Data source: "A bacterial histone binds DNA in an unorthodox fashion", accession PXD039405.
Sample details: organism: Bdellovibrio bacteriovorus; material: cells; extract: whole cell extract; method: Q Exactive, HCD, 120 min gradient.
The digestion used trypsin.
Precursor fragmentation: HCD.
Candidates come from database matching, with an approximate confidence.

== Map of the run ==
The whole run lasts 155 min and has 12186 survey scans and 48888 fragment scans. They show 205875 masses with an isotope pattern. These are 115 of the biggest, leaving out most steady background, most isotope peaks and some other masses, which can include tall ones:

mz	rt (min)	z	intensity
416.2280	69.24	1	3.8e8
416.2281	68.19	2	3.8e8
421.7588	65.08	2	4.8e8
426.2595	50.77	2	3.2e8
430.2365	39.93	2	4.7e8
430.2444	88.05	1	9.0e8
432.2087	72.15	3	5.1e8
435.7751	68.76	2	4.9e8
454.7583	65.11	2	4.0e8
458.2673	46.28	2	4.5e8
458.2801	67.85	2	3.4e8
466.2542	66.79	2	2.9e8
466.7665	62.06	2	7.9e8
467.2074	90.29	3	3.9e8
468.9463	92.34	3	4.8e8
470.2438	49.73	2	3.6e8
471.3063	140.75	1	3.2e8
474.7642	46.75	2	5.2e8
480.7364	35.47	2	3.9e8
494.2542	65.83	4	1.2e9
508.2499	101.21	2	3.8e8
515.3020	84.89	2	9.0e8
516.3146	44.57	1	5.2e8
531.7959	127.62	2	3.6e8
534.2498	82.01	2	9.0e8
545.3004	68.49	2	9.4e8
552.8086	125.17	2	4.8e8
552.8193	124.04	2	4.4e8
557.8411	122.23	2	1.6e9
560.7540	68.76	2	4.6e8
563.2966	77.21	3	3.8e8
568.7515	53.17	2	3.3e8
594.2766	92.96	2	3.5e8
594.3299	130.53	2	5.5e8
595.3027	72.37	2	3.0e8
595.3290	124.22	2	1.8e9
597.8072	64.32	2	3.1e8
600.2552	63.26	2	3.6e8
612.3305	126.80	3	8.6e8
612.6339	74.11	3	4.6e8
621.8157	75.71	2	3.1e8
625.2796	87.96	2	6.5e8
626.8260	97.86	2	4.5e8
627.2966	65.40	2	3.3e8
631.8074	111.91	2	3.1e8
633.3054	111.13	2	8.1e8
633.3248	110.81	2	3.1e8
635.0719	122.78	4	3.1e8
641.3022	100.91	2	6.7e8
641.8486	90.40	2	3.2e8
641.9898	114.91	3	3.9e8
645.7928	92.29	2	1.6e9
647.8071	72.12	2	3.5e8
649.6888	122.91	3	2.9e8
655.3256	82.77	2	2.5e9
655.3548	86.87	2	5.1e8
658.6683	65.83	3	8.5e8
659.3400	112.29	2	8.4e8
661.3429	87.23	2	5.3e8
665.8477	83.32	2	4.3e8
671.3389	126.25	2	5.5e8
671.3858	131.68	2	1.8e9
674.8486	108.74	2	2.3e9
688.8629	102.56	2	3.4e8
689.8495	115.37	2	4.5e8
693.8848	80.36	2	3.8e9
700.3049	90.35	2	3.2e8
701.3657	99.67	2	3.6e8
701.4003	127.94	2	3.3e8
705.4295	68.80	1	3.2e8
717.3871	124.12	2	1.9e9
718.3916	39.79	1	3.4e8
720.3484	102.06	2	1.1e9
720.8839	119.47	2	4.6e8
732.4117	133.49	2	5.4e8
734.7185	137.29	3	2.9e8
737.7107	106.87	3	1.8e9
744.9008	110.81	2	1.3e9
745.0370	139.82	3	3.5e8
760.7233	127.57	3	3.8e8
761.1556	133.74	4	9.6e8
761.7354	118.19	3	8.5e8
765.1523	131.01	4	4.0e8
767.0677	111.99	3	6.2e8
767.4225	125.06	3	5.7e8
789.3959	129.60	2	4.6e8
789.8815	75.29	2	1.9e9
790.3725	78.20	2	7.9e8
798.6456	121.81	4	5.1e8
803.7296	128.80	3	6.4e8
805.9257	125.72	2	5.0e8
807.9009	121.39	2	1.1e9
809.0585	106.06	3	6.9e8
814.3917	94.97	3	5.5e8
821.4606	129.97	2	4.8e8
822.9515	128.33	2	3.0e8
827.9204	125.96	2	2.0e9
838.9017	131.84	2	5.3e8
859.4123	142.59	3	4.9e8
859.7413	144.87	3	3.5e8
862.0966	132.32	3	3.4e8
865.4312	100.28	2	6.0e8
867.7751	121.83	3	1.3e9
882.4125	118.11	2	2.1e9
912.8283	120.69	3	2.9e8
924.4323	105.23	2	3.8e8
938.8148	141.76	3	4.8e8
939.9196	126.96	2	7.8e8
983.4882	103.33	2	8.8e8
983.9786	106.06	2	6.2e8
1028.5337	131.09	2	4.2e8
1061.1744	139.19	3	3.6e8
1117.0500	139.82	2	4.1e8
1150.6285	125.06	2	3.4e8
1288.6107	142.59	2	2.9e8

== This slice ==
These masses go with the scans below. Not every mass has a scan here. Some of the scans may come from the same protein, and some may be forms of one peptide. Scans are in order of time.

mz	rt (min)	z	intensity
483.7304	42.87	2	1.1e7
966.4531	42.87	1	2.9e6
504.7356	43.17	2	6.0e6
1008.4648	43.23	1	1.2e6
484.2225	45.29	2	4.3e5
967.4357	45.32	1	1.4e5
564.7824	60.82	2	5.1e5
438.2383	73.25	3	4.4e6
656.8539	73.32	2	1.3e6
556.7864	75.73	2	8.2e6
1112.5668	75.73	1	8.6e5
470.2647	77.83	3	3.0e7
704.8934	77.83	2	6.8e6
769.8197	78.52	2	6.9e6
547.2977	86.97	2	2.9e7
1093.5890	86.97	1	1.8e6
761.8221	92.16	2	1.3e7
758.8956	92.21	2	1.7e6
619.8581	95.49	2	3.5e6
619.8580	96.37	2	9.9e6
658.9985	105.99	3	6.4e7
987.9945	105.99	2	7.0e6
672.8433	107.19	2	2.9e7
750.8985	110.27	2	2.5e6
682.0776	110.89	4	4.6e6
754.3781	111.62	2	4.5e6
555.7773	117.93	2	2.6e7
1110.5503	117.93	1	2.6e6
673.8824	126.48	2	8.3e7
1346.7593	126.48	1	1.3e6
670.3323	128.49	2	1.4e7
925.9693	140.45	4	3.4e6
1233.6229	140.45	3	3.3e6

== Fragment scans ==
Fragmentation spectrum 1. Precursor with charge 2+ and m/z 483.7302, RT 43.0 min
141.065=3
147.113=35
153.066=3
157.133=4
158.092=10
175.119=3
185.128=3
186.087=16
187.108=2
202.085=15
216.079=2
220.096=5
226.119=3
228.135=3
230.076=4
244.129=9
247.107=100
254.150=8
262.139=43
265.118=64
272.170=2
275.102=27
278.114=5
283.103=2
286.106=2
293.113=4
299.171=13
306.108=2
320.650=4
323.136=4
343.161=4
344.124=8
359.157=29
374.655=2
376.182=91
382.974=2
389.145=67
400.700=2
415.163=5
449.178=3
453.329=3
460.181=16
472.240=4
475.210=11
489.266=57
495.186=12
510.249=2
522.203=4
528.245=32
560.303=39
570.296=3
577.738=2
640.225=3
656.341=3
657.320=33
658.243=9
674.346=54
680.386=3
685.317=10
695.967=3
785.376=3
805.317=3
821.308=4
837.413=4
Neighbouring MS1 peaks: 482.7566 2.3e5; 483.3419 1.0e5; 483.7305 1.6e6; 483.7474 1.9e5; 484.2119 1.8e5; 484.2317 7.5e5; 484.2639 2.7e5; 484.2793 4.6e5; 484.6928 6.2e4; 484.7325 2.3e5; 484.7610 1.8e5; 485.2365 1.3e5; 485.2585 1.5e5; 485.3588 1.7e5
Identified fragments: 147.11 y1 +K, 262.14 y2 +D, 376.18 y3 +N, 489.27 y4 +I, 560.30 y5 +A, 674.35 y6 +N, 837.41 y7 +Y, 293.11 b2 +EY, 244.13 y2-H2O, 359.16 y3-NH3, 472.24 y4-NH3, 656.34 y6-H2O, 657.32 y6-NH3, 275.10 b2-H2O, 389.15 b3-H2O, 460.18 b4-H2O, 265.12 a2, 157.13 internal-AI-CO, 158.09 internal-NA-CO, 185.13 internal-AI, 186.09 internal-NA, 228.14 internal-IN, 230.08 internal-ND, 278.11 internal-YN, 299.17 internal-NAI, 343.16 internal-IND
Ranked matches:
1) EYNAINDK | 0.99
Protein: Energy-dependent translational throttle protein EttA (ettA, Q6MNC7)

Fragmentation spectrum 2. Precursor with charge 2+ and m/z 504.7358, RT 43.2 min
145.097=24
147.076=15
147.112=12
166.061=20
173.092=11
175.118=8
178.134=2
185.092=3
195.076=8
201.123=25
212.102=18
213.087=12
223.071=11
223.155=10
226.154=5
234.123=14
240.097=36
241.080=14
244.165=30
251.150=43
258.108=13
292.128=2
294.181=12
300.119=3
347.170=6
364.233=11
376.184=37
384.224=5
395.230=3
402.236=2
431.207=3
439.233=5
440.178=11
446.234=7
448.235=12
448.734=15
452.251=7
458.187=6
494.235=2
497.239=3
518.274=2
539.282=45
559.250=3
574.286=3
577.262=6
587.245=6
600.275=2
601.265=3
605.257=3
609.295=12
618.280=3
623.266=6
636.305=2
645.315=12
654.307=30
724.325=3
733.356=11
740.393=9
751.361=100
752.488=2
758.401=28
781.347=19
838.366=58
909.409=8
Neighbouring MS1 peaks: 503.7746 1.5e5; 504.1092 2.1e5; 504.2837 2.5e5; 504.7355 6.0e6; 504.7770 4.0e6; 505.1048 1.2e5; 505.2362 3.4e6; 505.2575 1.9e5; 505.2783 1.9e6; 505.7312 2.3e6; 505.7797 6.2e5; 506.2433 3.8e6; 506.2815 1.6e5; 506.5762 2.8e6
Identified fragments: 147.11 y1 +K, 294.18 y2 +F, 395.23 y3 +T, 452.25 y4 +G, 539.28 y5 +S, 654.31 y6 +D, 751.36 y7 +P, 376.18 y7^2, 258.11 b2 +EQ, 733.36 y7-H2O, 431.21 y8-H2O^2, 240.10 b2-H2O, 241.08 b2-NH3, 300.12 internal-PDS, 458.19 internal-PDSGT, 605.26 internal-PDSGTF
Ranked matches:
1) EQPDSGTFK | 0.99
Protein: Energy-dependent translational throttle protein EttA (ettA, Q6MNC7)
Likely also present: IHLAGDGTPK/2 at m/z 504.78, with 244.17 y2, 251.15 b2, 364.23 b3, 402.24 y4, 574.29 y6, 645.32 y7, 758.40 y8

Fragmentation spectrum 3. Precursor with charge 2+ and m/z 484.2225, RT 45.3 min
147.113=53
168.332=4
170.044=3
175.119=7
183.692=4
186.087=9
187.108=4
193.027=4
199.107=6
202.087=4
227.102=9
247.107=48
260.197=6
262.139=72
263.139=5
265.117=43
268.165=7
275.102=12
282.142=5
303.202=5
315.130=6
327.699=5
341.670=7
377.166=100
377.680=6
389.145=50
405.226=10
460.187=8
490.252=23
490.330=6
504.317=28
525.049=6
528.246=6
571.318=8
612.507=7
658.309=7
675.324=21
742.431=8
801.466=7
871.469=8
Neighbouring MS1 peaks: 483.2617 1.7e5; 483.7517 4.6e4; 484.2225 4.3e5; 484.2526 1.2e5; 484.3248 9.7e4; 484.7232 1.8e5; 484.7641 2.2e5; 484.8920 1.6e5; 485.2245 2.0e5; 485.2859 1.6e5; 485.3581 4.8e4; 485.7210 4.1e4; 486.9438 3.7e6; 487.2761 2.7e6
Against scan 1, this peptide measures about 0.98 Da heavier. Recurring here: scan 1's y1 and y2. Moved by the same mass: scan 1's y3 to 377.17, y4 to 490.25, y6 to 675.32.
Identified fragments: 147.11 y1 +K, 262.14 y2 +D, 377.17 y3 +N(+0.98), 490.25 y4 +I, 675.32 y6 +NA, 658.31 y6-NH3, 275.10 b2-H2O, 389.15 b3-H2O, 460.19 b4-H2O, 265.12 a2, 186.09 internal-NA
Ranked matches:
1) EYNAIN(+0.98)DK | 0.99
Protein: Energy-dependent translational throttle protein EttA (ettA, Q6MNC7)

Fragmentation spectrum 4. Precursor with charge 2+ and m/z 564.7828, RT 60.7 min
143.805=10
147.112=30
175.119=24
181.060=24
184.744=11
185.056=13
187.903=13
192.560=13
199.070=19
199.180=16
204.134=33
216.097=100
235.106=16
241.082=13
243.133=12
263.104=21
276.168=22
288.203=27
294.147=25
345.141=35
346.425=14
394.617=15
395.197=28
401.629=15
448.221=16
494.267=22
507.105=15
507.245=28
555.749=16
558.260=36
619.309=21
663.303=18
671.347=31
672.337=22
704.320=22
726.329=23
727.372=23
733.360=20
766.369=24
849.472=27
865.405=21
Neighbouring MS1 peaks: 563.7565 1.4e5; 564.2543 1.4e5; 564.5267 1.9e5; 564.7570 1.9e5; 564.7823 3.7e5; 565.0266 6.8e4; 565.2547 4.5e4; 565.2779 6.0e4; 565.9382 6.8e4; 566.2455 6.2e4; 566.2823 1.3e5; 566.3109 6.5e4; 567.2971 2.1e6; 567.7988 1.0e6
Identified fragments: 147.11 y1 +K, 294.15 y2 +M(+15.99), 395.20 y3 +T, 558.26 y4 +Y, 671.35 y5 +I, 216.10 b2 +SQ, 345.14 b3 +E, 849.47 y7-CH4SO, 199.07 b2-NH3
Ranked matches:
1) SQEIIYTM(+15.99)K | 0.99
Protein: Energy-dependent translational throttle protein EttA (ettA, Q6MNC7)

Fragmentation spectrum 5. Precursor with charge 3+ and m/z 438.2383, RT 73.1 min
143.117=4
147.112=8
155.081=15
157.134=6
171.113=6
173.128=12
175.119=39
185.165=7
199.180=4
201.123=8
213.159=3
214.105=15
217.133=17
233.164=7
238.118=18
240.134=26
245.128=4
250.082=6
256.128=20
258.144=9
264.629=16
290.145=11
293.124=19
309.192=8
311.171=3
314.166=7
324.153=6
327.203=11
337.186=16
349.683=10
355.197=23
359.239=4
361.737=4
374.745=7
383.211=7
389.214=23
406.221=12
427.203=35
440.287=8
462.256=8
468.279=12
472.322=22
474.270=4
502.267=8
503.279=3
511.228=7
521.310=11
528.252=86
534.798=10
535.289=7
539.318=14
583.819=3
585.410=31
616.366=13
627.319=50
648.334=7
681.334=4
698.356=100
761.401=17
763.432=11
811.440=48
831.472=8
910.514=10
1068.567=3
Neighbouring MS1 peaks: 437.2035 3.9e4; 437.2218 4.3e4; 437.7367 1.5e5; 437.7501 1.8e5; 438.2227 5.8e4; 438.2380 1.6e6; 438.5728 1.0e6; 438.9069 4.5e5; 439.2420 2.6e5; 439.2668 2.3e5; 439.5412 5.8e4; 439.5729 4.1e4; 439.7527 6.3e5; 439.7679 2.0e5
Identified fragments: 175.12 y1 +R, 290.15 y2 +D, 427.20 y3 +H, 214.11 y3^2, 528.25 y4 +T, 264.63 y4^2, 627.32 y5 +V, 314.17 y5^2, 698.36 y6 +A, 349.68 y6^2, 811.44 y7 +I, 406.22 y7^2, 910.51 y8 +V, 1068.57 y10 +GT, 534.80 y10^2, 389.21 y11^3 +P, 245.13 b2 +FP, 502.27 b5 +GTV, 511.23 y4-NH3, 681.33 y6-NH3, 503.28 b10-H2O^2, 217.13 a2, 474.27 a5, 143.12 internal-AV-CO, 155.08 internal-PG, 171.11 internal-AV, 173.13 internal-TV-CO, 185.17 internal-VI-CO, 201.12 internal-TV, 213.16 internal-VI, 238.12 internal-PGT-H2O, 240.13 internal-GTV-H2O, 256.13 internal-PGT, 258.14 internal-GTV, 355.20 internal-PGTV, 468.28 internal-PGTVI, 539.32 internal-PGTVIA
Ranked matches:
1) FPGTVIAVTHDR | 0.99
Protein: Energy-dependent translational throttle protein EttA (ettA, Q6MNC7)

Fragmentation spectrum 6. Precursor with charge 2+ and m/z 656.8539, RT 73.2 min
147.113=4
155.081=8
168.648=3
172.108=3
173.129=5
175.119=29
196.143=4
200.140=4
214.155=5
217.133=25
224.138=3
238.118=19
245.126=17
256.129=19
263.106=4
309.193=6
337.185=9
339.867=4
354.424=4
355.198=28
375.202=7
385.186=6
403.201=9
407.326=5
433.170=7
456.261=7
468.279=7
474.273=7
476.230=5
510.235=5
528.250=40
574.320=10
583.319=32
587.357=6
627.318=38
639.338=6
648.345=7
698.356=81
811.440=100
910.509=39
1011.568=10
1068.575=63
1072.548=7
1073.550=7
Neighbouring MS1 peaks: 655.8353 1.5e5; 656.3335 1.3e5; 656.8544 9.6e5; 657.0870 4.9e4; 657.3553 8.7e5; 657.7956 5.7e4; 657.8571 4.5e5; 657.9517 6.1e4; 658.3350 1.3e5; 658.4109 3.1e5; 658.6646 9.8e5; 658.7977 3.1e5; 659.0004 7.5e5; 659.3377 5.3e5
Same neutral mass as scan 5, in a different charge state and at about the same time. Shared peaks include that scan's b2, y1, y4, y5, y6, y7, y8 and y10.
Identified fragments: 175.12 y1 +R, 528.25 y4 +THD, 627.32 y5 +V, 698.36 y6 +A, 811.44 y7 +I, 910.51 y8 +V, 1068.58 y10 +GT, 583.32 y11^2 +P, 245.13 b2 +FP, 403.20 b4 +GT, 510.24 y4-H2O, 574.32 y11-H2O^2, 385.19 b4-H2O, 217.13 a2, 375.20 a4, 648.35 precursor-NH3^2, 155.08 internal-PG, 238.12 internal-PGT-H2O, 256.13 internal-PGT, 355.20 internal-PGTV, 468.28 internal-PGTVI
Ranked matches:
1) FPGTVIAVTHDR | 0.99
Protein: Energy-dependent translational throttle protein EttA (ettA, Q6MNC7)

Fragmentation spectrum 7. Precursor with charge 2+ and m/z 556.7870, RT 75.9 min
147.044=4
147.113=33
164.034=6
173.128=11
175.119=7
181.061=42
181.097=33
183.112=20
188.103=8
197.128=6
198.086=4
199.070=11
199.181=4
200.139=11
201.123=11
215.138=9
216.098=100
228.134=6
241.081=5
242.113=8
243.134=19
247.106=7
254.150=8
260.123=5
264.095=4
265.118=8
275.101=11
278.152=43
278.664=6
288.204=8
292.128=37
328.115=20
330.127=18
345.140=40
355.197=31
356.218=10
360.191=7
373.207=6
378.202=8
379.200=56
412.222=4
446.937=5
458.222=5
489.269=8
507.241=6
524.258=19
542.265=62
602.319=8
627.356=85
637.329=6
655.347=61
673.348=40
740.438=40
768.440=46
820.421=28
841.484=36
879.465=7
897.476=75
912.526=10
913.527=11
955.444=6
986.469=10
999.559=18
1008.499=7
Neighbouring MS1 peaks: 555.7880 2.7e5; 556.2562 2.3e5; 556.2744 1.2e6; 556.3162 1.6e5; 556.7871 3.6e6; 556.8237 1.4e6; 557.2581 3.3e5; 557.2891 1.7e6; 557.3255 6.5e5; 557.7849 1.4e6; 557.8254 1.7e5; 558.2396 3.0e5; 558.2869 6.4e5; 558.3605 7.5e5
Relative to scan 4, this peptide measures about 15.99 Da lighter. Shared peaks include that scan's b2, b3 and y1. Moved by the same mass: that scan's y2 to 278.15, y3 to 379.20, y4 to 542.27, y5 to 655.35.
Identified fragments: 147.11 y1 +K, 278.15 y2 +M, 379.20 y3 +T, 542.27 y4 +Y, 655.35 y5 +I, 768.44 y6 +I, 897.48 y7 +E, 216.10 b2 +SQ, 345.14 b3 +E, 458.22 b4 +I, 524.26 y4-H2O, 637.33 y5-H2O, 879.47 y7-H2O, 1008.50 y8-NH3, 198.09 b2-H2O, 199.07 b2-NH3, 328.12 b3-NH3, 188.10 a2, 215.14 internal-EI-CO, 243.13 internal-EI, 247.11 internal-YT-H2O, 265.12 internal-YT, 356.22 internal-EII, 360.19 internal-IYT-H2O, 378.20 internal-IYT
Ranked matches:
1) SQEIIYTMK | 0.99
Protein: Energy-dependent translational throttle protein EttA (ettA, Q6MNC7)

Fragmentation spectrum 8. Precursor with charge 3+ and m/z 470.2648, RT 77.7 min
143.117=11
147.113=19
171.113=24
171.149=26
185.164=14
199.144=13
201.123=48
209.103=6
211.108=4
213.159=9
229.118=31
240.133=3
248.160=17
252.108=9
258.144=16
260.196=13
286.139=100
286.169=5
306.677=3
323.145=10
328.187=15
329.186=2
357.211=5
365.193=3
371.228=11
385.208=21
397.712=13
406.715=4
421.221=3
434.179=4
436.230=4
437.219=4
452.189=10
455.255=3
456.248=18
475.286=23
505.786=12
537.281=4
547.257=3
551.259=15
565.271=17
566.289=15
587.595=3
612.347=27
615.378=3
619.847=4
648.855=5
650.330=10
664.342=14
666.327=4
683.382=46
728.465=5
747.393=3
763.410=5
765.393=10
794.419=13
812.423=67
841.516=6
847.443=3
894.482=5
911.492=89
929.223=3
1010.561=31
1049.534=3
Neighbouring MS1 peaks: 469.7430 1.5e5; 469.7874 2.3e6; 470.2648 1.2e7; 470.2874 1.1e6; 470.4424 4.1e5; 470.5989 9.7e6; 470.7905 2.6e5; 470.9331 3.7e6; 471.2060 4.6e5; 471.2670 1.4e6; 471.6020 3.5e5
Identified fragments: 147.11 y1 +K, 248.16 y2 +T, 475.29 y4 +NI, 612.35 y5 +H, 306.68 y5^2, 683.38 y6 +A, 812.42 y7 +E, 406.72 y7^2, 911.49 y8 +V, 456.25 y8^2, 1010.56 y9 +V, 505.79 y9^2, 619.85 y11^2 +DI, 171.11 b2 +LG, 286.14 b3 +D, 794.42 y7-H2O, 397.71 y7-H2O^2, 143.12 a2, 258.14 a3, 171.15 internal-VV-CO, 185.16 internal-IV-CO, 199.14 internal-VV, 201.12 internal-DI-CO, 209.10 internal-AH, 213.16 internal-IV, 229.12 internal-DI, 252.11 internal-HN, 323.15 internal-AHN, 328.19 internal-DIV, 365.19 internal-HNI, 385.21 internal-GDIV, 436.23 internal-AHNI, 452.19 internal-EAHN
Ranked matches:
1) LGDIVVEAHNITK | 0.99
Protein: Energy-dependent translational throttle protein EttA (ettA, Q6MNC7)

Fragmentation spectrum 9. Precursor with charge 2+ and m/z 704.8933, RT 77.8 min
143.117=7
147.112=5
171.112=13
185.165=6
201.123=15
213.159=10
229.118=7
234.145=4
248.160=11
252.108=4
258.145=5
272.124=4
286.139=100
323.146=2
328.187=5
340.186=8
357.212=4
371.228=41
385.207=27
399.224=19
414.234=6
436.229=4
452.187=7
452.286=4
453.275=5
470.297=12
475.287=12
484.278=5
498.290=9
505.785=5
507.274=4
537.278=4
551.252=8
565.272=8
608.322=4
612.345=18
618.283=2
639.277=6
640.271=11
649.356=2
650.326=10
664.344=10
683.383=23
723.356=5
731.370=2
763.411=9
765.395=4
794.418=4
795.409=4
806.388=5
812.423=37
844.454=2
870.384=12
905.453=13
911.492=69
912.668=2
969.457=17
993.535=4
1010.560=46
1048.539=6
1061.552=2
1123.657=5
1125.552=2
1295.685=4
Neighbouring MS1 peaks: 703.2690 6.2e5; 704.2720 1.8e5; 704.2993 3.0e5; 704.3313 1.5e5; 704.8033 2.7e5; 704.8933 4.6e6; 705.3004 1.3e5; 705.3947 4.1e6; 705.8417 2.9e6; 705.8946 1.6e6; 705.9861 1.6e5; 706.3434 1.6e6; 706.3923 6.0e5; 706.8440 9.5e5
Same neutral mass as scan 8, at another charge and at about the same time. The peaks in common include scan 8's y2, y4, y5, y6, y7, y8, y9 and y9^2.
Identified fragments: 147.11 y1 +K, 248.16 y2 +T, 475.29 y4 +NI, 612.35 y5 +H, 683.38 y6 +A, 812.42 y7 +E, 911.49 y8 +V, 1010.56 y9 +V, 505.79 y9^2, 1295.69 y12 +GDI, 171.11 b2 +LG, 286.14 b3 +D, 399.22 b4 +I, 498.29 b5 +V, 1048.54 b10, 794.42 y7-H2O, 993.54 y9-NH3, 143.12 a2, 258.15 a3, 371.23 a4, 470.30 a5, 185.17 internal-IV-CO, 201.12 internal-DI-CO, 213.16 internal-IV, 229.12 internal-DI, 252.11 internal-HN, 323.15 internal-AHN, 328.19 internal-DIV, 385.21 internal-GDIV, 436.23 internal-AHNI, 452.19 internal-EAHN
Ranked matches:
1) LGDIVVEAHNITK | 0.99
Protein: Energy-dependent translational throttle protein EttA (ettA, Q6MNC7)
Likely also present: GLDGVVM(+15.99)DTSSVSK/2 at m/z 705.84, with 234.15 y2, 507.27 y5, 608.32 y6, 870.38 y8, 969.46 y9

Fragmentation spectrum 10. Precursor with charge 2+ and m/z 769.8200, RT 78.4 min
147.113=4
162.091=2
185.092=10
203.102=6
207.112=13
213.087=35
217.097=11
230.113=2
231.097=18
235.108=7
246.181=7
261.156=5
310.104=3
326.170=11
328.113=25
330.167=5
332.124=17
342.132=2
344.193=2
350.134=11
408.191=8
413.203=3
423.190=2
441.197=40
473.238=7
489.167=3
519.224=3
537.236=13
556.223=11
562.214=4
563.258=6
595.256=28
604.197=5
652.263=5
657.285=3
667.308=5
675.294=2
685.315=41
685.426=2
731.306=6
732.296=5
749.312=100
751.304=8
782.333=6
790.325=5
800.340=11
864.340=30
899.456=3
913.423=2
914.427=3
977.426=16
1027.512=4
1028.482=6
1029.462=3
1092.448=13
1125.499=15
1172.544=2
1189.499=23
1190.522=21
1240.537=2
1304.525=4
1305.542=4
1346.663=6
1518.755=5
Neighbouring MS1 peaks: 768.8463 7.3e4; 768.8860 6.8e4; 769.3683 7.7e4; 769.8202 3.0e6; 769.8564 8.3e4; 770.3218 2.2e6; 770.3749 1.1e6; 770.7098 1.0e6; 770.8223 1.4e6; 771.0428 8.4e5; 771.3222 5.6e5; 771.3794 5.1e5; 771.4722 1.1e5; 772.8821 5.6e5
Identified fragments: 147.11 y1 +K, 261.16 y2 +N, 408.19 y3 +M(+15.99), 537.24 y4 +E, 652.26 y5 +D, 749.31 y6 +P, 864.34 y7 +D, 977.43 y8 +L, 1092.45 y9 +D, 1189.50 y10 +P, 595.26 y10^2, 1304.53 y11 +D, 235.11 b2 +FS, 350.13 b3 +D, 562.21 b5 +PD, 675.29 b6 +L, 790.33 b7 +D, 344.19 y3-CH4SO, 473.24 y4-CH4SO, 519.22 y4-H2O, 685.32 y6-CH4SO, 731.31 y6-H2O, 800.34 y7-CH4SO, 913.42 y8-CH4SO, 1125.50 y10-CH4SO, 563.26 y10-CH4SO^2, 1240.54 y11-CH4SO, 217.10 b2-H2O, 332.12 b3-H2O, 657.29 b6-H2O, 207.11 a2, 185.09 internal-DP-CO, 213.09 internal-DP, 326.17 internal-PDL, 328.11 internal-DPD, 342.13 internal-PDE, 441.20 internal-DPDL, 489.17 internal-PDEM(+15.99)
Ranked matches:
1) FSDPDLDPDEM(+15.99)NK | 0.99
Protein: Energy-dependent translational throttle protein EttA (ettA, Q6MNC7)

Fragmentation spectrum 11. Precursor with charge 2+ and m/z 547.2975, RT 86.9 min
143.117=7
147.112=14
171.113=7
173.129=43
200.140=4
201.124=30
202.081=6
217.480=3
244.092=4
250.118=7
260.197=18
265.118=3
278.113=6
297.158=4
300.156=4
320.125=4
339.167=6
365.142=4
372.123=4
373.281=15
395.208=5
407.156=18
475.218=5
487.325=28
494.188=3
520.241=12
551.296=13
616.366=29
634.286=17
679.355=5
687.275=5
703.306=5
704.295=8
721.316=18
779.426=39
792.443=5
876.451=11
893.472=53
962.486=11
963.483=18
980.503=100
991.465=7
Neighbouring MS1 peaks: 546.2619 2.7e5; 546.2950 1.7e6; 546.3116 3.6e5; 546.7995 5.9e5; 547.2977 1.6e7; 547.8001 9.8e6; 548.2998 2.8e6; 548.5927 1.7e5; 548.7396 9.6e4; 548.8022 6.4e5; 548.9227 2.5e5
Identified fragments: 147.11 y1 +K, 260.20 y2 +L, 373.28 y3 +L, 487.33 y4 +N, 616.37 y5 +E, 779.43 y6 +Y, 893.47 y7 +N, 980.50 y8 +S, 201.12 b2 +IS, 721.32 b6, 876.45 y7-NH3, 962.49 y8-H2O, 963.48 y8-NH3, 297.16 b3-H2O, 703.31 b6-H2O, 704.30 b6-NH3, 173.13 a2, 202.08 internal-SN, 244.09 internal-EN, 250.12 internal-NY-CO, 278.11 internal-NY, 407.16 internal-NYE, 494.19 internal-SNYE, 520.24 internal-YENL
Ranked matches:
1) ISNYENLLK | 0.99
Protein: Energy-dependent translational throttle protein EttA (ettA, Q6MNC7)

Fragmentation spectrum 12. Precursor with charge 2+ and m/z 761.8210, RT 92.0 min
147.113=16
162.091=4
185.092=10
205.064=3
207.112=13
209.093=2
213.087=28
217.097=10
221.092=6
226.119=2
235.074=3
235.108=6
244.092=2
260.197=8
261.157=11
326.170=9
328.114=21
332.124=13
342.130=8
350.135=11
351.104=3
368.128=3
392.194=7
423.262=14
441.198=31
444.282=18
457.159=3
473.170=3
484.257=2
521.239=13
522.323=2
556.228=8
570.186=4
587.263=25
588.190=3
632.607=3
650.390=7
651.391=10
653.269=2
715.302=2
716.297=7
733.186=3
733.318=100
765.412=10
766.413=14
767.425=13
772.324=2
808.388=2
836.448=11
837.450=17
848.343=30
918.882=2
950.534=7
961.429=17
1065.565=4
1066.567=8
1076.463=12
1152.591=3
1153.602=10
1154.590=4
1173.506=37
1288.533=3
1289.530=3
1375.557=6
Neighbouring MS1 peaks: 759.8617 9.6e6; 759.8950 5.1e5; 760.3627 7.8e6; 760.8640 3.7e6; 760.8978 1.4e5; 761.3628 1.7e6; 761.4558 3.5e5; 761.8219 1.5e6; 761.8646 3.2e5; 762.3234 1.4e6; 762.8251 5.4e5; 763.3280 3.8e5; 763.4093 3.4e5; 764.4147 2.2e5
Relative to scan 10, this peptide measures about 16.00 Da lighter. Shared peaks include scan 10's b2, b3, y1 and y2. Moved by the same mass: that scan's y3 to 392.19, y4 to 521.24, y6 to 733.32, y7 to 848.34, y8 to 961.43.
Identified fragments: 147.11 y1 +K, 261.16 y2 +N, 392.19 y3 +M, 521.24 y4 +E, 733.32 y6 +PD, 848.34 y7 +D, 961.43 y8 +L, 1076.46 y9 +D, 1173.51 y10 +P, 587.26 y10^2, 1288.53 y11 +D, 1375.56 y12 +S, 235.11 b2 +FS, 350.14 b3 +D, 715.30 y6-H2O, 716.30 y6-NH3, 217.10 b2-H2O, 332.12 b3-H2O, 772.32 b7-H2O, 207.11 a2, 185.09 internal-DP-CO, 213.09 internal-DP, 326.17 internal-PDL, 328.11 internal-DPD, 342.13 internal-PDE, 441.20 internal-DPDL, 457.16 internal-DPDE, 473.17 internal-PDEM, 1289.53 y11 isotope
Ranked matches:
1) FSDPDLDPDEMNK | 0.99
Protein: Energy-dependent translational throttle protein EttA (ettA, Q6MNC7)

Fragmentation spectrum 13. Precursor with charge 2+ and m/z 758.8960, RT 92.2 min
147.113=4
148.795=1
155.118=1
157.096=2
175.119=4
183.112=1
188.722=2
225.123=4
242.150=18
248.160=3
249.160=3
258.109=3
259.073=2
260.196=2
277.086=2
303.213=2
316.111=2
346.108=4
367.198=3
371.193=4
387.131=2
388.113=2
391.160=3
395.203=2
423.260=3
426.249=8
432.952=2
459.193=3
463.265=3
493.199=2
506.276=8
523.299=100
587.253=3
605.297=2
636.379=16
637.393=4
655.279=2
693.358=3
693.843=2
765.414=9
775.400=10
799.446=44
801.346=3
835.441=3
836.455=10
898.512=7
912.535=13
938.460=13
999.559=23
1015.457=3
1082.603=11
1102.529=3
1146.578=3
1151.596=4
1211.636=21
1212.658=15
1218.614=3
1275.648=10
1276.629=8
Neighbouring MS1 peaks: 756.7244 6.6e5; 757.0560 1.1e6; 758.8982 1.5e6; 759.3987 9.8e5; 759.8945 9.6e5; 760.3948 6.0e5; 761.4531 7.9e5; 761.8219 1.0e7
Identified fragments: 175.12 y1 +R, 426.25 y4 +PGP, 523.30 y5 +P, 636.38 y6 +I, 799.45 y7 +Y, 912.54 y8 +I, 999.56 y9 +S, 1146.58 y10 +M(+15.99), 1275.65 y11 +E, 242.15 b2 +IQ, 371.19 b3 +E, 506.28 y5-NH3, 1082.60 y10-CH4SO, 1211.64 y11-CH4SO, 693.36 y12-H2O^2, 693.84 y12-NH3^2, 225.12 b2-NH3, 587.25 b5-H2O, 258.11 internal-QE, 259.07 internal-EM(+15.99)-H2O, 277.09 internal-EM(+15.99)
Ranked matches:
1) IQEM(+15.99)SIYIPPGPR | 0.99
Protein: Energy-dependent translational throttle protein EttA (ettA, Q6MNC7)

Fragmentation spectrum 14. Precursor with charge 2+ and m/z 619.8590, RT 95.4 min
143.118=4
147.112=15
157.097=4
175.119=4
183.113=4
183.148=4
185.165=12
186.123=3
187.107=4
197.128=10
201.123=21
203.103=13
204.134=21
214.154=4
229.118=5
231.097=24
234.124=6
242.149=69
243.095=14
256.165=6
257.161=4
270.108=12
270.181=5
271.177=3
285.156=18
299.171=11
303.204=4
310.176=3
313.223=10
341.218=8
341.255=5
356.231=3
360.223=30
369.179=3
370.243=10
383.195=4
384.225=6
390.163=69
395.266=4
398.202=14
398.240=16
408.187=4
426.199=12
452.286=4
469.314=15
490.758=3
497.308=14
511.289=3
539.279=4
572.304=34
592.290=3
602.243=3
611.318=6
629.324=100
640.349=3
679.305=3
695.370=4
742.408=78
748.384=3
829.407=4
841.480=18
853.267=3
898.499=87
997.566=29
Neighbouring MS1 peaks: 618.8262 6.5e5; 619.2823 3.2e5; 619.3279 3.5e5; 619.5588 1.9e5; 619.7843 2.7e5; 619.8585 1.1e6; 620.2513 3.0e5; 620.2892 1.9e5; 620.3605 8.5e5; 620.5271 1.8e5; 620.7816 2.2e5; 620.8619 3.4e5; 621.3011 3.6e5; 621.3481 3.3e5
Identified fragments: 147.11 y1 +K, 204.13 y2 +G, 303.20 y3 +V, 360.22 y4 +G, 572.30 y6 +PN(+0.98), 629.32 y7 +G, 742.41 y8 +I, 841.48 y9 +V, 898.50 y10 +G, 997.57 y11 +V, 242.15 b3 +GAI, 341.22 b4 +V, 398.24 b5 +G, 497.31 b6 +V, 186.12 y2-H2O, 187.11 y2-NH3, 214.15 a3, 313.22 a4, 370.24 a5, 469.31 a6, 157.10 internal-VG, 256.17 internal-VGV, 270.11 internal-GPN(+0.98), 270.18 internal-IVG, 369.18 internal-PN(+0.98)GV, 383.20 internal-IGPN(+0.98), 426.20 internal-PN(+0.98)GVG
Ranked matches:
1) GAIVGVIGPN(+0.98)GVGK | 0.98
Protein: Energy-dependent translational throttle protein EttA (ettA, Q6MNC7)

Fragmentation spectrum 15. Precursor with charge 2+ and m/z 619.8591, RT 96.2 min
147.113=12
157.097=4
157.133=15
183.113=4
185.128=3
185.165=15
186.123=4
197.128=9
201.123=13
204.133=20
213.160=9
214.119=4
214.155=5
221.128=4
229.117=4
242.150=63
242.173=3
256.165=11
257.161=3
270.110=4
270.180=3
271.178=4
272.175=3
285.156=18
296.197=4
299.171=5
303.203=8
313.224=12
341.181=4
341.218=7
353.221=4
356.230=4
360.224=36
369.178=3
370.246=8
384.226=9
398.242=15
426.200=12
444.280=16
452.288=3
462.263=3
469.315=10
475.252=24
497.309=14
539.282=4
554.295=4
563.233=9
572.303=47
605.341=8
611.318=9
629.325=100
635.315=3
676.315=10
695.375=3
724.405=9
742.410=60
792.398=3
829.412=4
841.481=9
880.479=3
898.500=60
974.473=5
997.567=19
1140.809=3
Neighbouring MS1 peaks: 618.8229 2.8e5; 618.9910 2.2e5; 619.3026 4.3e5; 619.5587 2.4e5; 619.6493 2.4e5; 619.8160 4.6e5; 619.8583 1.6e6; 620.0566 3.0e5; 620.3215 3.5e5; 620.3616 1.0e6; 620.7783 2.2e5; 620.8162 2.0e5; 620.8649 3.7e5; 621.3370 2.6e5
The same precursor as scan 14. The peaks in common include that scan's y3, y4, y6, y7, y8, y9, y10 and y11.
Identified fragments: 147.11 y1 +K, 204.13 y2 +G, 303.20 y3 +V, 360.22 y4 +G, 475.25 y5 +N(+0.98), 572.30 y6 +P, 629.33 y7 +G, 742.41 y8 +I, 841.48 y9 +V, 898.50 y10 +G, 997.57 y11 +V, 242.15 b3 +GAI, 341.22 b4 +V, 398.24 b5 +G, 497.31 b6 +V, 186.12 y2-H2O, 214.16 a3, 313.22 a4, 370.25 a5, 469.32 a6, 157.10 internal-VG, 157.13 internal-AI-CO, 185.13 internal-AI, 185.17 internal-IV-CO, 213.16 internal-IV, 214.12 internal-GVG, 256.17 internal-VGV, 270.11 internal-GPN(+0.98), 270.18 internal-IVG, 369.18 internal-PN(+0.98)GV, 426.20 internal-PN(+0.98)GVG
Ranked matches:
1) GAIVGVIGPN(+0.98)GVGK | 0.99
Protein: Energy-dependent translational throttle protein EttA (ettA, Q6MNC7)

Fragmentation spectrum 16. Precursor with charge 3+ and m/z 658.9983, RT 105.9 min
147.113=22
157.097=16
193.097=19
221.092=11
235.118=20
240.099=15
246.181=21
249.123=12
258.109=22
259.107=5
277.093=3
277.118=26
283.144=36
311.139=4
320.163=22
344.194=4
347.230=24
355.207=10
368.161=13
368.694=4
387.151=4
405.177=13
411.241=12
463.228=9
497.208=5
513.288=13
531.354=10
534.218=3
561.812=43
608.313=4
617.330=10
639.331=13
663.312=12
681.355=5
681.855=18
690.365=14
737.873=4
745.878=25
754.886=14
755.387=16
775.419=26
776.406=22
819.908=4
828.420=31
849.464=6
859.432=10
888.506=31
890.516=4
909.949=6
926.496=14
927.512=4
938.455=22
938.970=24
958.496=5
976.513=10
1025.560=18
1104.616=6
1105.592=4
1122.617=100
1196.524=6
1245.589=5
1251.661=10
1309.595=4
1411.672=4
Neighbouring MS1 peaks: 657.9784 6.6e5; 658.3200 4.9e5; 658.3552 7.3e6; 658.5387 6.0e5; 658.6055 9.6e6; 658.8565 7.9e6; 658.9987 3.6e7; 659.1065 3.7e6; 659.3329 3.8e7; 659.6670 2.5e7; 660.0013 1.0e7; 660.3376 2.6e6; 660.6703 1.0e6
Identified fragments: 147.11 y1 +K, 246.18 y2 +V, 347.23 y3 +T, 531.35 y5 +AL, 775.42 y7 +DE, 888.51 y8 +L, 1025.56 y9 +H, 513.29 y9^2, 1122.62 y10 +P, 561.81 y10^2, 1251.66 y11 +E, 690.37 y12^2 +Q, 754.89 y13^2 +E, 828.42 y14^2 +F, 909.95 y15^2 +Y, 938.46 y16^2 +G, 157.10 b2 +VG, 320.16 b3 +Y, 1104.62 y10-H2O, 1105.59 y10-NH3, 617.33 y11-H2O^2, 681.36 y12-H2O^2, 681.86 y12-NH3^2, 745.88 y13-H2O^2, 819.91 y14-NH3^2, 193.10 internal-GY-CO, 221.09 internal-GY, 235.12 internal-PH, 240.10 internal-EQ-H2O, 249.12 internal-FE-CO, 258.11 internal-EQ, 259.11 internal-FE-H2O, 277.12 internal-FE, 283.14 internal-YF-CO, 311.14 internal-YF, 368.16 internal-GYF, 387.15 internal-EQE, 405.18 internal-FEQ, 463.23 internal-PHLD, 497.21 internal-GYFE, 534.22 internal-FEQE, 663.31 internal-PHLDEA, 755.39 y13^2 isotope
Ranked matches:
1) VGYFEQEPHLDEALTVK | 0.99
Protein: Energy-dependent translational throttle protein EttA (ettA, Q6MNC7)
Likely also present: IM(+15.99)IHQPLLSGGGLSGQVTDIEIHAK/4 at m/z 658.35, with 355.21 y3, 639.33 b5, 849.46 b7, 926.50 y8

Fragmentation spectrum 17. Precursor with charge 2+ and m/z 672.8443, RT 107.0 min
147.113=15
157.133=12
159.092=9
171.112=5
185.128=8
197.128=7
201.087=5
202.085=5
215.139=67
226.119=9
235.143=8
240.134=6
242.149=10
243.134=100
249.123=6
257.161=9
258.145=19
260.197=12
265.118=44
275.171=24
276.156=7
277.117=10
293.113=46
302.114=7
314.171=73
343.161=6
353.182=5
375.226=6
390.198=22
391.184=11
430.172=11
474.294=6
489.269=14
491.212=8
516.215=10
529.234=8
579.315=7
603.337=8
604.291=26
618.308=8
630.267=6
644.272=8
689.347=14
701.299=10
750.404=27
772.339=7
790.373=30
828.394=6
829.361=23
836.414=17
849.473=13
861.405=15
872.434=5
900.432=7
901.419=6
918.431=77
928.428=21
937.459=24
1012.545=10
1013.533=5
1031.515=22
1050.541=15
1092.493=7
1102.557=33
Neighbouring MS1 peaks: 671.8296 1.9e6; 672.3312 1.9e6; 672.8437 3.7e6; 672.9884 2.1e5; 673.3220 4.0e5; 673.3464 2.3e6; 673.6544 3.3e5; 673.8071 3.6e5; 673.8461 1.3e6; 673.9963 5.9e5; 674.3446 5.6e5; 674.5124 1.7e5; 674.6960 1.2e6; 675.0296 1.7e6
Identified fragments: 147.11 y1 +K, 275.17 y2 +Q, 390.20 y3 +D, 489.27 y4 +V, 604.29 y5 +D, 790.37 y6 +W, 861.41 y7 +A, 918.43 y8 +G, 1031.52 y9 +L, 1102.56 y10 +A, 243.13 b2 +LE, 314.17 b3 +A, 257.16 y2-H2O, 258.15 y2-NH3, 215.14 a2, 157.13 internal-AL-CO, 171.11 internal-LG, 185.13 internal-AL, 201.09 internal-EA, 242.15 internal-ALG, 302.11 internal-WD, 343.16 internal-VDQ, 430.17 internal-GAWD, 159.09 imm. W
Ranked matches:
1) LEALGAWDVDQK | 0.99
Protein: Energy-dependent translational throttle protein EttA (ettA, Q6MNC7)

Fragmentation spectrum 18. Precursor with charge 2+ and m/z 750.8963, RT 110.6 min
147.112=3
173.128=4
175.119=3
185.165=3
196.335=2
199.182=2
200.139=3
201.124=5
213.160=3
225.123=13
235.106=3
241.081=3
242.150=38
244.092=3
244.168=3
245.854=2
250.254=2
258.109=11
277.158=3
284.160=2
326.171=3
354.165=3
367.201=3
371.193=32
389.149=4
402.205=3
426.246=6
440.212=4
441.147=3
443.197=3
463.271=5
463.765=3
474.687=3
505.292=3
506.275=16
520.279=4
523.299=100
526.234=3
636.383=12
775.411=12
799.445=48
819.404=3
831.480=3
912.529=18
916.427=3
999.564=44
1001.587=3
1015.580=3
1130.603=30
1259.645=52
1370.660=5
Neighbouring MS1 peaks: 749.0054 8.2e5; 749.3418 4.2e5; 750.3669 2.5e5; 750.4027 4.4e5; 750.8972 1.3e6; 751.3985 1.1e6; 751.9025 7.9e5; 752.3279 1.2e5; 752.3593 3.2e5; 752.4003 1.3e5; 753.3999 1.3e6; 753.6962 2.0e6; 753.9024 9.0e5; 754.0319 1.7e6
Against scan 13, the neutral mass is about 16.00 Da lighter. Recurring here: scan 13's b3, y1, y4, y5, y6, y7, y8 and y9. Moved by the same mass: that scan's y10 to 1130.60, y11 to 1259.65.
Identified fragments: 175.12 y1 +R, 426.25 y4 +PGP, 523.30 y5 +P, 636.38 y6 +I, 799.45 y7 +Y, 912.53 y8 +I, 999.56 y9 +S, 1130.60 y10 +M, 1259.65 y11 +E, 242.15 b2 +IQ, 371.19 b3 +E, 506.28 y5-NH3, 225.12 b2-NH3, 354.17 b3-NH3, 173.13 internal-SI-CO, 201.12 internal-SI, 258.11 internal-QE, 389.15 internal-QEM
Ranked matches:
1) IQEMSIYIPPGPR | 0.99
Protein: Energy-dependent translational throttle protein EttA (ettA, Q6MNC7)

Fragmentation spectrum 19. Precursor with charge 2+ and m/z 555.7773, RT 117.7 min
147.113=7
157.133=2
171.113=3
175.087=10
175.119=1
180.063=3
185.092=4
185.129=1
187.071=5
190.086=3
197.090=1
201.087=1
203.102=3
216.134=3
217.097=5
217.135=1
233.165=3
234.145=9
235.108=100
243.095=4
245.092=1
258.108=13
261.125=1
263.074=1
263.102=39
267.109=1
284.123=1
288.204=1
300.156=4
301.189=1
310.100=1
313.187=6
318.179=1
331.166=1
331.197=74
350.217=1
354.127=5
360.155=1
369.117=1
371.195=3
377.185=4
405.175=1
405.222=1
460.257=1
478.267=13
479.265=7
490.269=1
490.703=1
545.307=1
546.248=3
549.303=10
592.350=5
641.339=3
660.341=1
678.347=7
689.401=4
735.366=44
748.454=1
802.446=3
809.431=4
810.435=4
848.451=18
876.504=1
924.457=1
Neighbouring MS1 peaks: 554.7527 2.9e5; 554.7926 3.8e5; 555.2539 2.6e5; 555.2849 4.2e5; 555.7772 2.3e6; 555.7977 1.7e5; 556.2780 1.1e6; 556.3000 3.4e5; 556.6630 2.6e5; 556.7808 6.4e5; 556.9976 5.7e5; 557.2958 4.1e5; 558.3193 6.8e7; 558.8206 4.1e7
Identified fragments: 147.11 y1 +K, 234.15 y2 +S, 331.20 y3 +P, 478.27 y4 +F, 549.30 y5 +A, 678.35 y6 +E, 735.37 y7 +G, 848.45 y8 +L, 263.10 b2 +DF, 216.13 y2-H2O, 313.19 y3-H2O, 460.26 y4-H2O, 660.34 y6-H2O, 331.17 y6-NH3^2, 245.09 b2-H2O, 235.11 a2, 171.11 internal-LG, 185.09 internal-PS, 187.07 internal-GE, 201.09 internal-EA, 258.11 internal-GEA, 318.18 internal-FLG, 371.20 internal-LGEA, 405.18 internal-GEAF
Ranked matches:
1) DFLGEAFPSK | 0.99
Protein: Energy-dependent translational throttle protein EttA (ettA, Q6MNC7)
Likely also present: LADPAAFFTR/2 at m/z 554.79, with 175.12 y1, 185.13 b2, 300.16 b3, 641.34 y5, 809.43 y7, 924.46 y8

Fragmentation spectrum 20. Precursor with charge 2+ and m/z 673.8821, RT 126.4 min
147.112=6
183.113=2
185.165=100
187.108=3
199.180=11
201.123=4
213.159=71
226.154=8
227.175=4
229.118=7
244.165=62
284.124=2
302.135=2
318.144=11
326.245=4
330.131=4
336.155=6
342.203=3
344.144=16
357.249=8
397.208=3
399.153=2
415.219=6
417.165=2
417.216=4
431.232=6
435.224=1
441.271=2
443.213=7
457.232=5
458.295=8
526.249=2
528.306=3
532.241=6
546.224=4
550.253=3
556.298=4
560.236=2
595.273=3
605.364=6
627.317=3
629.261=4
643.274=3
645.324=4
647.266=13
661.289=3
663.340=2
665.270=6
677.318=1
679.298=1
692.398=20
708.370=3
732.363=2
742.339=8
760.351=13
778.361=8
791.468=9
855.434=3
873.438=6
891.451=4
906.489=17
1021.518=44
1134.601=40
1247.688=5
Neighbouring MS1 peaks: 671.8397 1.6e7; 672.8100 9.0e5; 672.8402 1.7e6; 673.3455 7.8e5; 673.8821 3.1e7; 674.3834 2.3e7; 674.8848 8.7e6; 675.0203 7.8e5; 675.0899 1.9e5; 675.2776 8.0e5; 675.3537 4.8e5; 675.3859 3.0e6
Identified fragments: 147.11 y1 +K, 244.17 y2 +P, 357.25 y3 +I, 458.30 y4 +T, 605.36 y5 +F, 692.40 y6 +S, 791.47 y7 +V, 906.49 y8 +D, 1021.52 y9 +D, 1134.60 y10 +L, 1247.69 y11 +L, 213.16 b2 +VL, 326.25 b3 +L, 441.27 b4 +D, 556.30 b5 +D, 226.15 y2-H2O, 185.17 a2, 528.31 a5, 187.11 internal-VS, 199.18 internal-LL-CO, 201.12 internal-LD-CO, 227.18 internal-LL, 229.12 internal-LD, 284.12 internal-DVS-H2O, 302.14 internal-DVS, 318.14 internal-SFT-H2O, 330.13 internal-DDV, 336.16 internal-SFT, 342.20 internal-LLD, 344.14 internal-LDD, 435.22 internal-VSFT, 443.21 internal-LDDV, 457.23 internal-LLDD
Ranked matches:
1) VLLDDVSFTIPK | 0.99
Protein: Energy-dependent translational throttle protein EttA (ettA, Q6MNC7)

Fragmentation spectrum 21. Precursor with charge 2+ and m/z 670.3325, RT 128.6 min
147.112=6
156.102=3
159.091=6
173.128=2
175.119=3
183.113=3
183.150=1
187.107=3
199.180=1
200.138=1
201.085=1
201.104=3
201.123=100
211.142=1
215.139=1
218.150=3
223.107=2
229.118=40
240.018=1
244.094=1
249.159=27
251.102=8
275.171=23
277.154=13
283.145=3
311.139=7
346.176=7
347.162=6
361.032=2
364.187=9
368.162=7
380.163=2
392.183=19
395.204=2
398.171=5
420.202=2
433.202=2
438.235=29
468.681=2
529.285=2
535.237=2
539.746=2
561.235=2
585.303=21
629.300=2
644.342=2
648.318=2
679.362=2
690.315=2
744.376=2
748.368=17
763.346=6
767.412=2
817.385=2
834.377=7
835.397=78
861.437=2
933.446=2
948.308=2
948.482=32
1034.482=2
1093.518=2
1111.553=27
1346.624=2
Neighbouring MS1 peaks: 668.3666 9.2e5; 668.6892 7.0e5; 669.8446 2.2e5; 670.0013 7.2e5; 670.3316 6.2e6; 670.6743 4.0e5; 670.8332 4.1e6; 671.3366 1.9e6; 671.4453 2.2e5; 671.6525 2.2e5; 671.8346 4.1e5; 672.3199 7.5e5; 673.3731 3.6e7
Identified fragments: 147.11 y1 +K, 218.15 y2 +A, 275.17 y3 +G, 438.24 y4 +Y, 585.30 y5 +F, 748.37 y6 +Y, 835.40 y7 +S, 948.48 y8 +L, 1111.55 y9 +Y, 229.12 b2 +DI, 392.18 b3 +Y, 200.14 y2-H2O, 817.39 y7-H2O, 201.12 a2, 364.19 a3, 223.11 internal-SY-CO, 249.16 internal-IY-CO, 251.10 internal-SY, 277.15 internal-IY, 283.15 internal-YF-CO, 311.14 internal-YF, 368.16 internal-FYG, 380.16 internal-SYF-H2O, 398.17 internal-SYF, 561.24 internal-SYFY
Ranked matches:
1) DIYLSYFYGAK | 0.99
Protein: Energy-dependent translational throttle protein EttA (ettA, Q6MNC7)

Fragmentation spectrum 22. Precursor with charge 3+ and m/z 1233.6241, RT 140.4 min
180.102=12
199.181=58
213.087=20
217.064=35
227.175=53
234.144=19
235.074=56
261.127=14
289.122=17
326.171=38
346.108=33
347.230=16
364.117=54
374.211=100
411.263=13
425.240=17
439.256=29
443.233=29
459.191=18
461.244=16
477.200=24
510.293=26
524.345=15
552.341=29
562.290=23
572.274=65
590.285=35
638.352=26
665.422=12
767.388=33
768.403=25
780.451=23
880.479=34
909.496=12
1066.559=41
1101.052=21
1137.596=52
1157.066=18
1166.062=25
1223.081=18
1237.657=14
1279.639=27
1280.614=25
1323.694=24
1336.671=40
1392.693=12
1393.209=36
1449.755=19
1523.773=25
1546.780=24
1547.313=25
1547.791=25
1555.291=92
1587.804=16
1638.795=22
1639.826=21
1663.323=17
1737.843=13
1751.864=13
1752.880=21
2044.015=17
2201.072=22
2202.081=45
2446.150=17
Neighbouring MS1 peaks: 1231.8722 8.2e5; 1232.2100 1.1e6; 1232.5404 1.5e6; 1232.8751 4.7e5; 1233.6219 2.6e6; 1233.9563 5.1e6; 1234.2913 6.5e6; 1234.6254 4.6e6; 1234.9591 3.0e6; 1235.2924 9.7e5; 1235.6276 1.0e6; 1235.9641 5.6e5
Identified fragments: 234.14 y2 +SK, 347.23 y3 +L, 510.29 y4 +Y, 638.35 y5 +Q, 767.39 y6 +E, 880.48 y7 +L, 1066.56 y8 +W, 1137.60 y9 +A, 1323.69 y11 +SV, 1523.77 y13 +AE, 1638.80 y14 +D, 2201.07 y19, 1101.05 y19^2, 1223.08 y21^2 +DE, 1279.64 y22^2 +L, 1392.69 y24^2 +LL, 1555.29 y27^2 +PDI, 1663.32 y29^2 +SE, 227.18 b2 +LI, 374.21 b3 +M(+15.99), 461.24 b4 +S, 590.29 b5 +E, 1157.07 y20-NH3^2, 1546.78 y27-NH3^2, 443.23 b4-H2O, 572.27 b5-H2O, 2044.02 b18-NH3, 2446.15 b22-NH3, 199.18 a2, 562.29 a5, 213.09 internal-PD, 217.06 internal-M(+15.99)S-H2O, 235.07 internal-M(+15.99)S, 261.13 internal-IM(+15.99), 326.17 internal-PDI, 346.11 internal-M(+15.99)SE-H2O, 364.12 internal-M(+15.99)SE, 439.26 internal-PDIL, 477.20 internal-IM(+15.99)SE, 552.34 internal-PDILL, 665.42 internal-PDILLL, 2202.08 y19 isotope
Ranked matches:
1) LIM(+15.99)SEPDILLLDEPTNHLDAESVAWLEQYLSK | 0.99
Protein: Energy-dependent translational throttle protein EttA (ettA, Q6MNC7)

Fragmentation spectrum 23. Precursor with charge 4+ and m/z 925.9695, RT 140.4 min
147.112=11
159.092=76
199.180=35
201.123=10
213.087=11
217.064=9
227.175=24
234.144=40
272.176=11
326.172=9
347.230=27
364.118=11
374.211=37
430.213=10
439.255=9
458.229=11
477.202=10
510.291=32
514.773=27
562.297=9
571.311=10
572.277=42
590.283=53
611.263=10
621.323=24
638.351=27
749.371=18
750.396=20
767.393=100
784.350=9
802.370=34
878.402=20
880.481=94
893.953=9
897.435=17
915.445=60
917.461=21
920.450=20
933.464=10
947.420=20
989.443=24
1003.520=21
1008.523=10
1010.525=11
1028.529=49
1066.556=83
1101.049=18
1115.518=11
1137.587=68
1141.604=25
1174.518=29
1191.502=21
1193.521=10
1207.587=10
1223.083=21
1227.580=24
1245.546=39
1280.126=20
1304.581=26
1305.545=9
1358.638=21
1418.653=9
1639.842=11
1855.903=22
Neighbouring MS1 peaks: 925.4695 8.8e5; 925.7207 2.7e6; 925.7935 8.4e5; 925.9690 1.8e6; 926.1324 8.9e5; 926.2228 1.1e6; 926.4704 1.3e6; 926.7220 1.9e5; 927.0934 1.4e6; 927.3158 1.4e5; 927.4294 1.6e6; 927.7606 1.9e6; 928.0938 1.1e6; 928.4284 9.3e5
Identified fragments: 147.11 y1 +K, 234.14 y2 +S, 347.23 y3 +L, 510.29 y4 +Y, 638.35 y5 +Q, 767.39 y6 +E, 880.48 y7 +L, 1066.56 y8 +W, 1137.59 y9 +A, 1101.05 y19^2, 1223.08 y21^2 +DE, 227.18 b2 +LI, 374.21 b3 +M(+15.99), 590.28 b5 +SE, 802.37 b7 +PD, 915.45 b8 +I, 1028.53 b9 +L, 1141.60 b10 +L, 621.32 y5-NH3, 749.37 y6-H2O, 572.28 b5-H2O, 784.35 b7-H2O, 897.44 b8-H2O, 1010.53 b9-H2O, 199.18 a2, 201.12 internal-LS, 213.09 internal-PD, 326.17 internal-PDI, 364.12 internal-M(+15.99)SE, 439.26 internal-PDIL, 477.20 internal-IM(+15.99)SE, 159.09 imm. W
Ranked matches:
1) LIM(+15.99)SEPDILLLDEPTNHLDAESVAWLEQYLSK as its M+2 isotope | 0.99
Protein: Energy-dependent translational throttle protein EttA (ettA, Q6MNC7)

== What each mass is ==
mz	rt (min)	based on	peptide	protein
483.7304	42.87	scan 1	EYNAINDK	ettA
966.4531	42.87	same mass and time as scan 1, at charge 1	EYNAINDK	ettA
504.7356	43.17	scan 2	EQPDSGTFK	ettA
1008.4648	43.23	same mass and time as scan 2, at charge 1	EQPDSGTFK	ettA
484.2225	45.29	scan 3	EYNAIN(+0.98)DK	ettA
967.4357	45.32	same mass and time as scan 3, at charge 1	EYNAIN(+0.98)DK	ettA
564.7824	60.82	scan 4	SQEIIYTM(+15.99)K	ettA
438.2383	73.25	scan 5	FPGTVIAVTHDR	ettA
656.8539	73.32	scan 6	FPGTVIAVTHDR	ettA
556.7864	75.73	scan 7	SQEIIYTMK	ettA
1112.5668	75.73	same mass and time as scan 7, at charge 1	SQEIIYTMK	ettA
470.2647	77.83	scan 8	LGDIVVEAHNITK	ettA
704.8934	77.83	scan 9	LGDIVVEAHNITK	ettA
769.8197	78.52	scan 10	FSDPDLDPDEM(+15.99)NK	ettA
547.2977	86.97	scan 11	ISNYENLLK	ettA
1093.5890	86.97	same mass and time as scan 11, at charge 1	ISNYENLLK	ettA
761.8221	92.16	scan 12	FSDPDLDPDEMNK	ettA
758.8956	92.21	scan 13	IQEM(+15.99)SIYIPPGPR	ettA
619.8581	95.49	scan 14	GAIVGVIGPN(+0.98)GVGK	ettA
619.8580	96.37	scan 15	GAIVGVIGPN(+0.98)GVGK	ettA
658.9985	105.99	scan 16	VGYFEQEPHLDEALTVK	ettA
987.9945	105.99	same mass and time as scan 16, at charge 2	VGYFEQEPHLDEALTVK	ettA
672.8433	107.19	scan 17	LEALGAWDVDQK	ettA
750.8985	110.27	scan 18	IQEMSIYIPPGPR	ettA
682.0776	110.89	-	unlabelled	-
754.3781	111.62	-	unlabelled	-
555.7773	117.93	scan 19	DFLGEAFPSK	ettA
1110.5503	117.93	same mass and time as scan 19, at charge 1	DFLGEAFPSK	ettA
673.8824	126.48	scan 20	VLLDDVSFTIPK	ettA
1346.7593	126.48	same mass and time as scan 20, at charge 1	VLLDDVSFTIPK	ettA
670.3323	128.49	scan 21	DIYLSYFYGAK	ettA
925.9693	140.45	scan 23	LIM(+15.99)SEPDILLLDEPTNHLDAESVAWLEQYLSK as its M+2 isotope	ettA
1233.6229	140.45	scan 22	LIM(+15.99)SEPDILLLDEPTNHLDAESVAWLEQYLSK	ettA

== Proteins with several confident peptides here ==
- Scans 1, 2, 3, 4, 5, 6, 7, 8, 9, 10, 11, 12, 13, 14, 15, 16, 17, 18, 19, 20, 21, 22 and 23: 15 peptides of Energy-dependent translational throttle protein EttA (ettA, Q6MNC7). These scans cover residues 2-10, 25-35, 59-68, 72-88, 104-124, 136-147, 180-223, 295-303, 310-335, 341-366 and 377-385 of its 556 residues.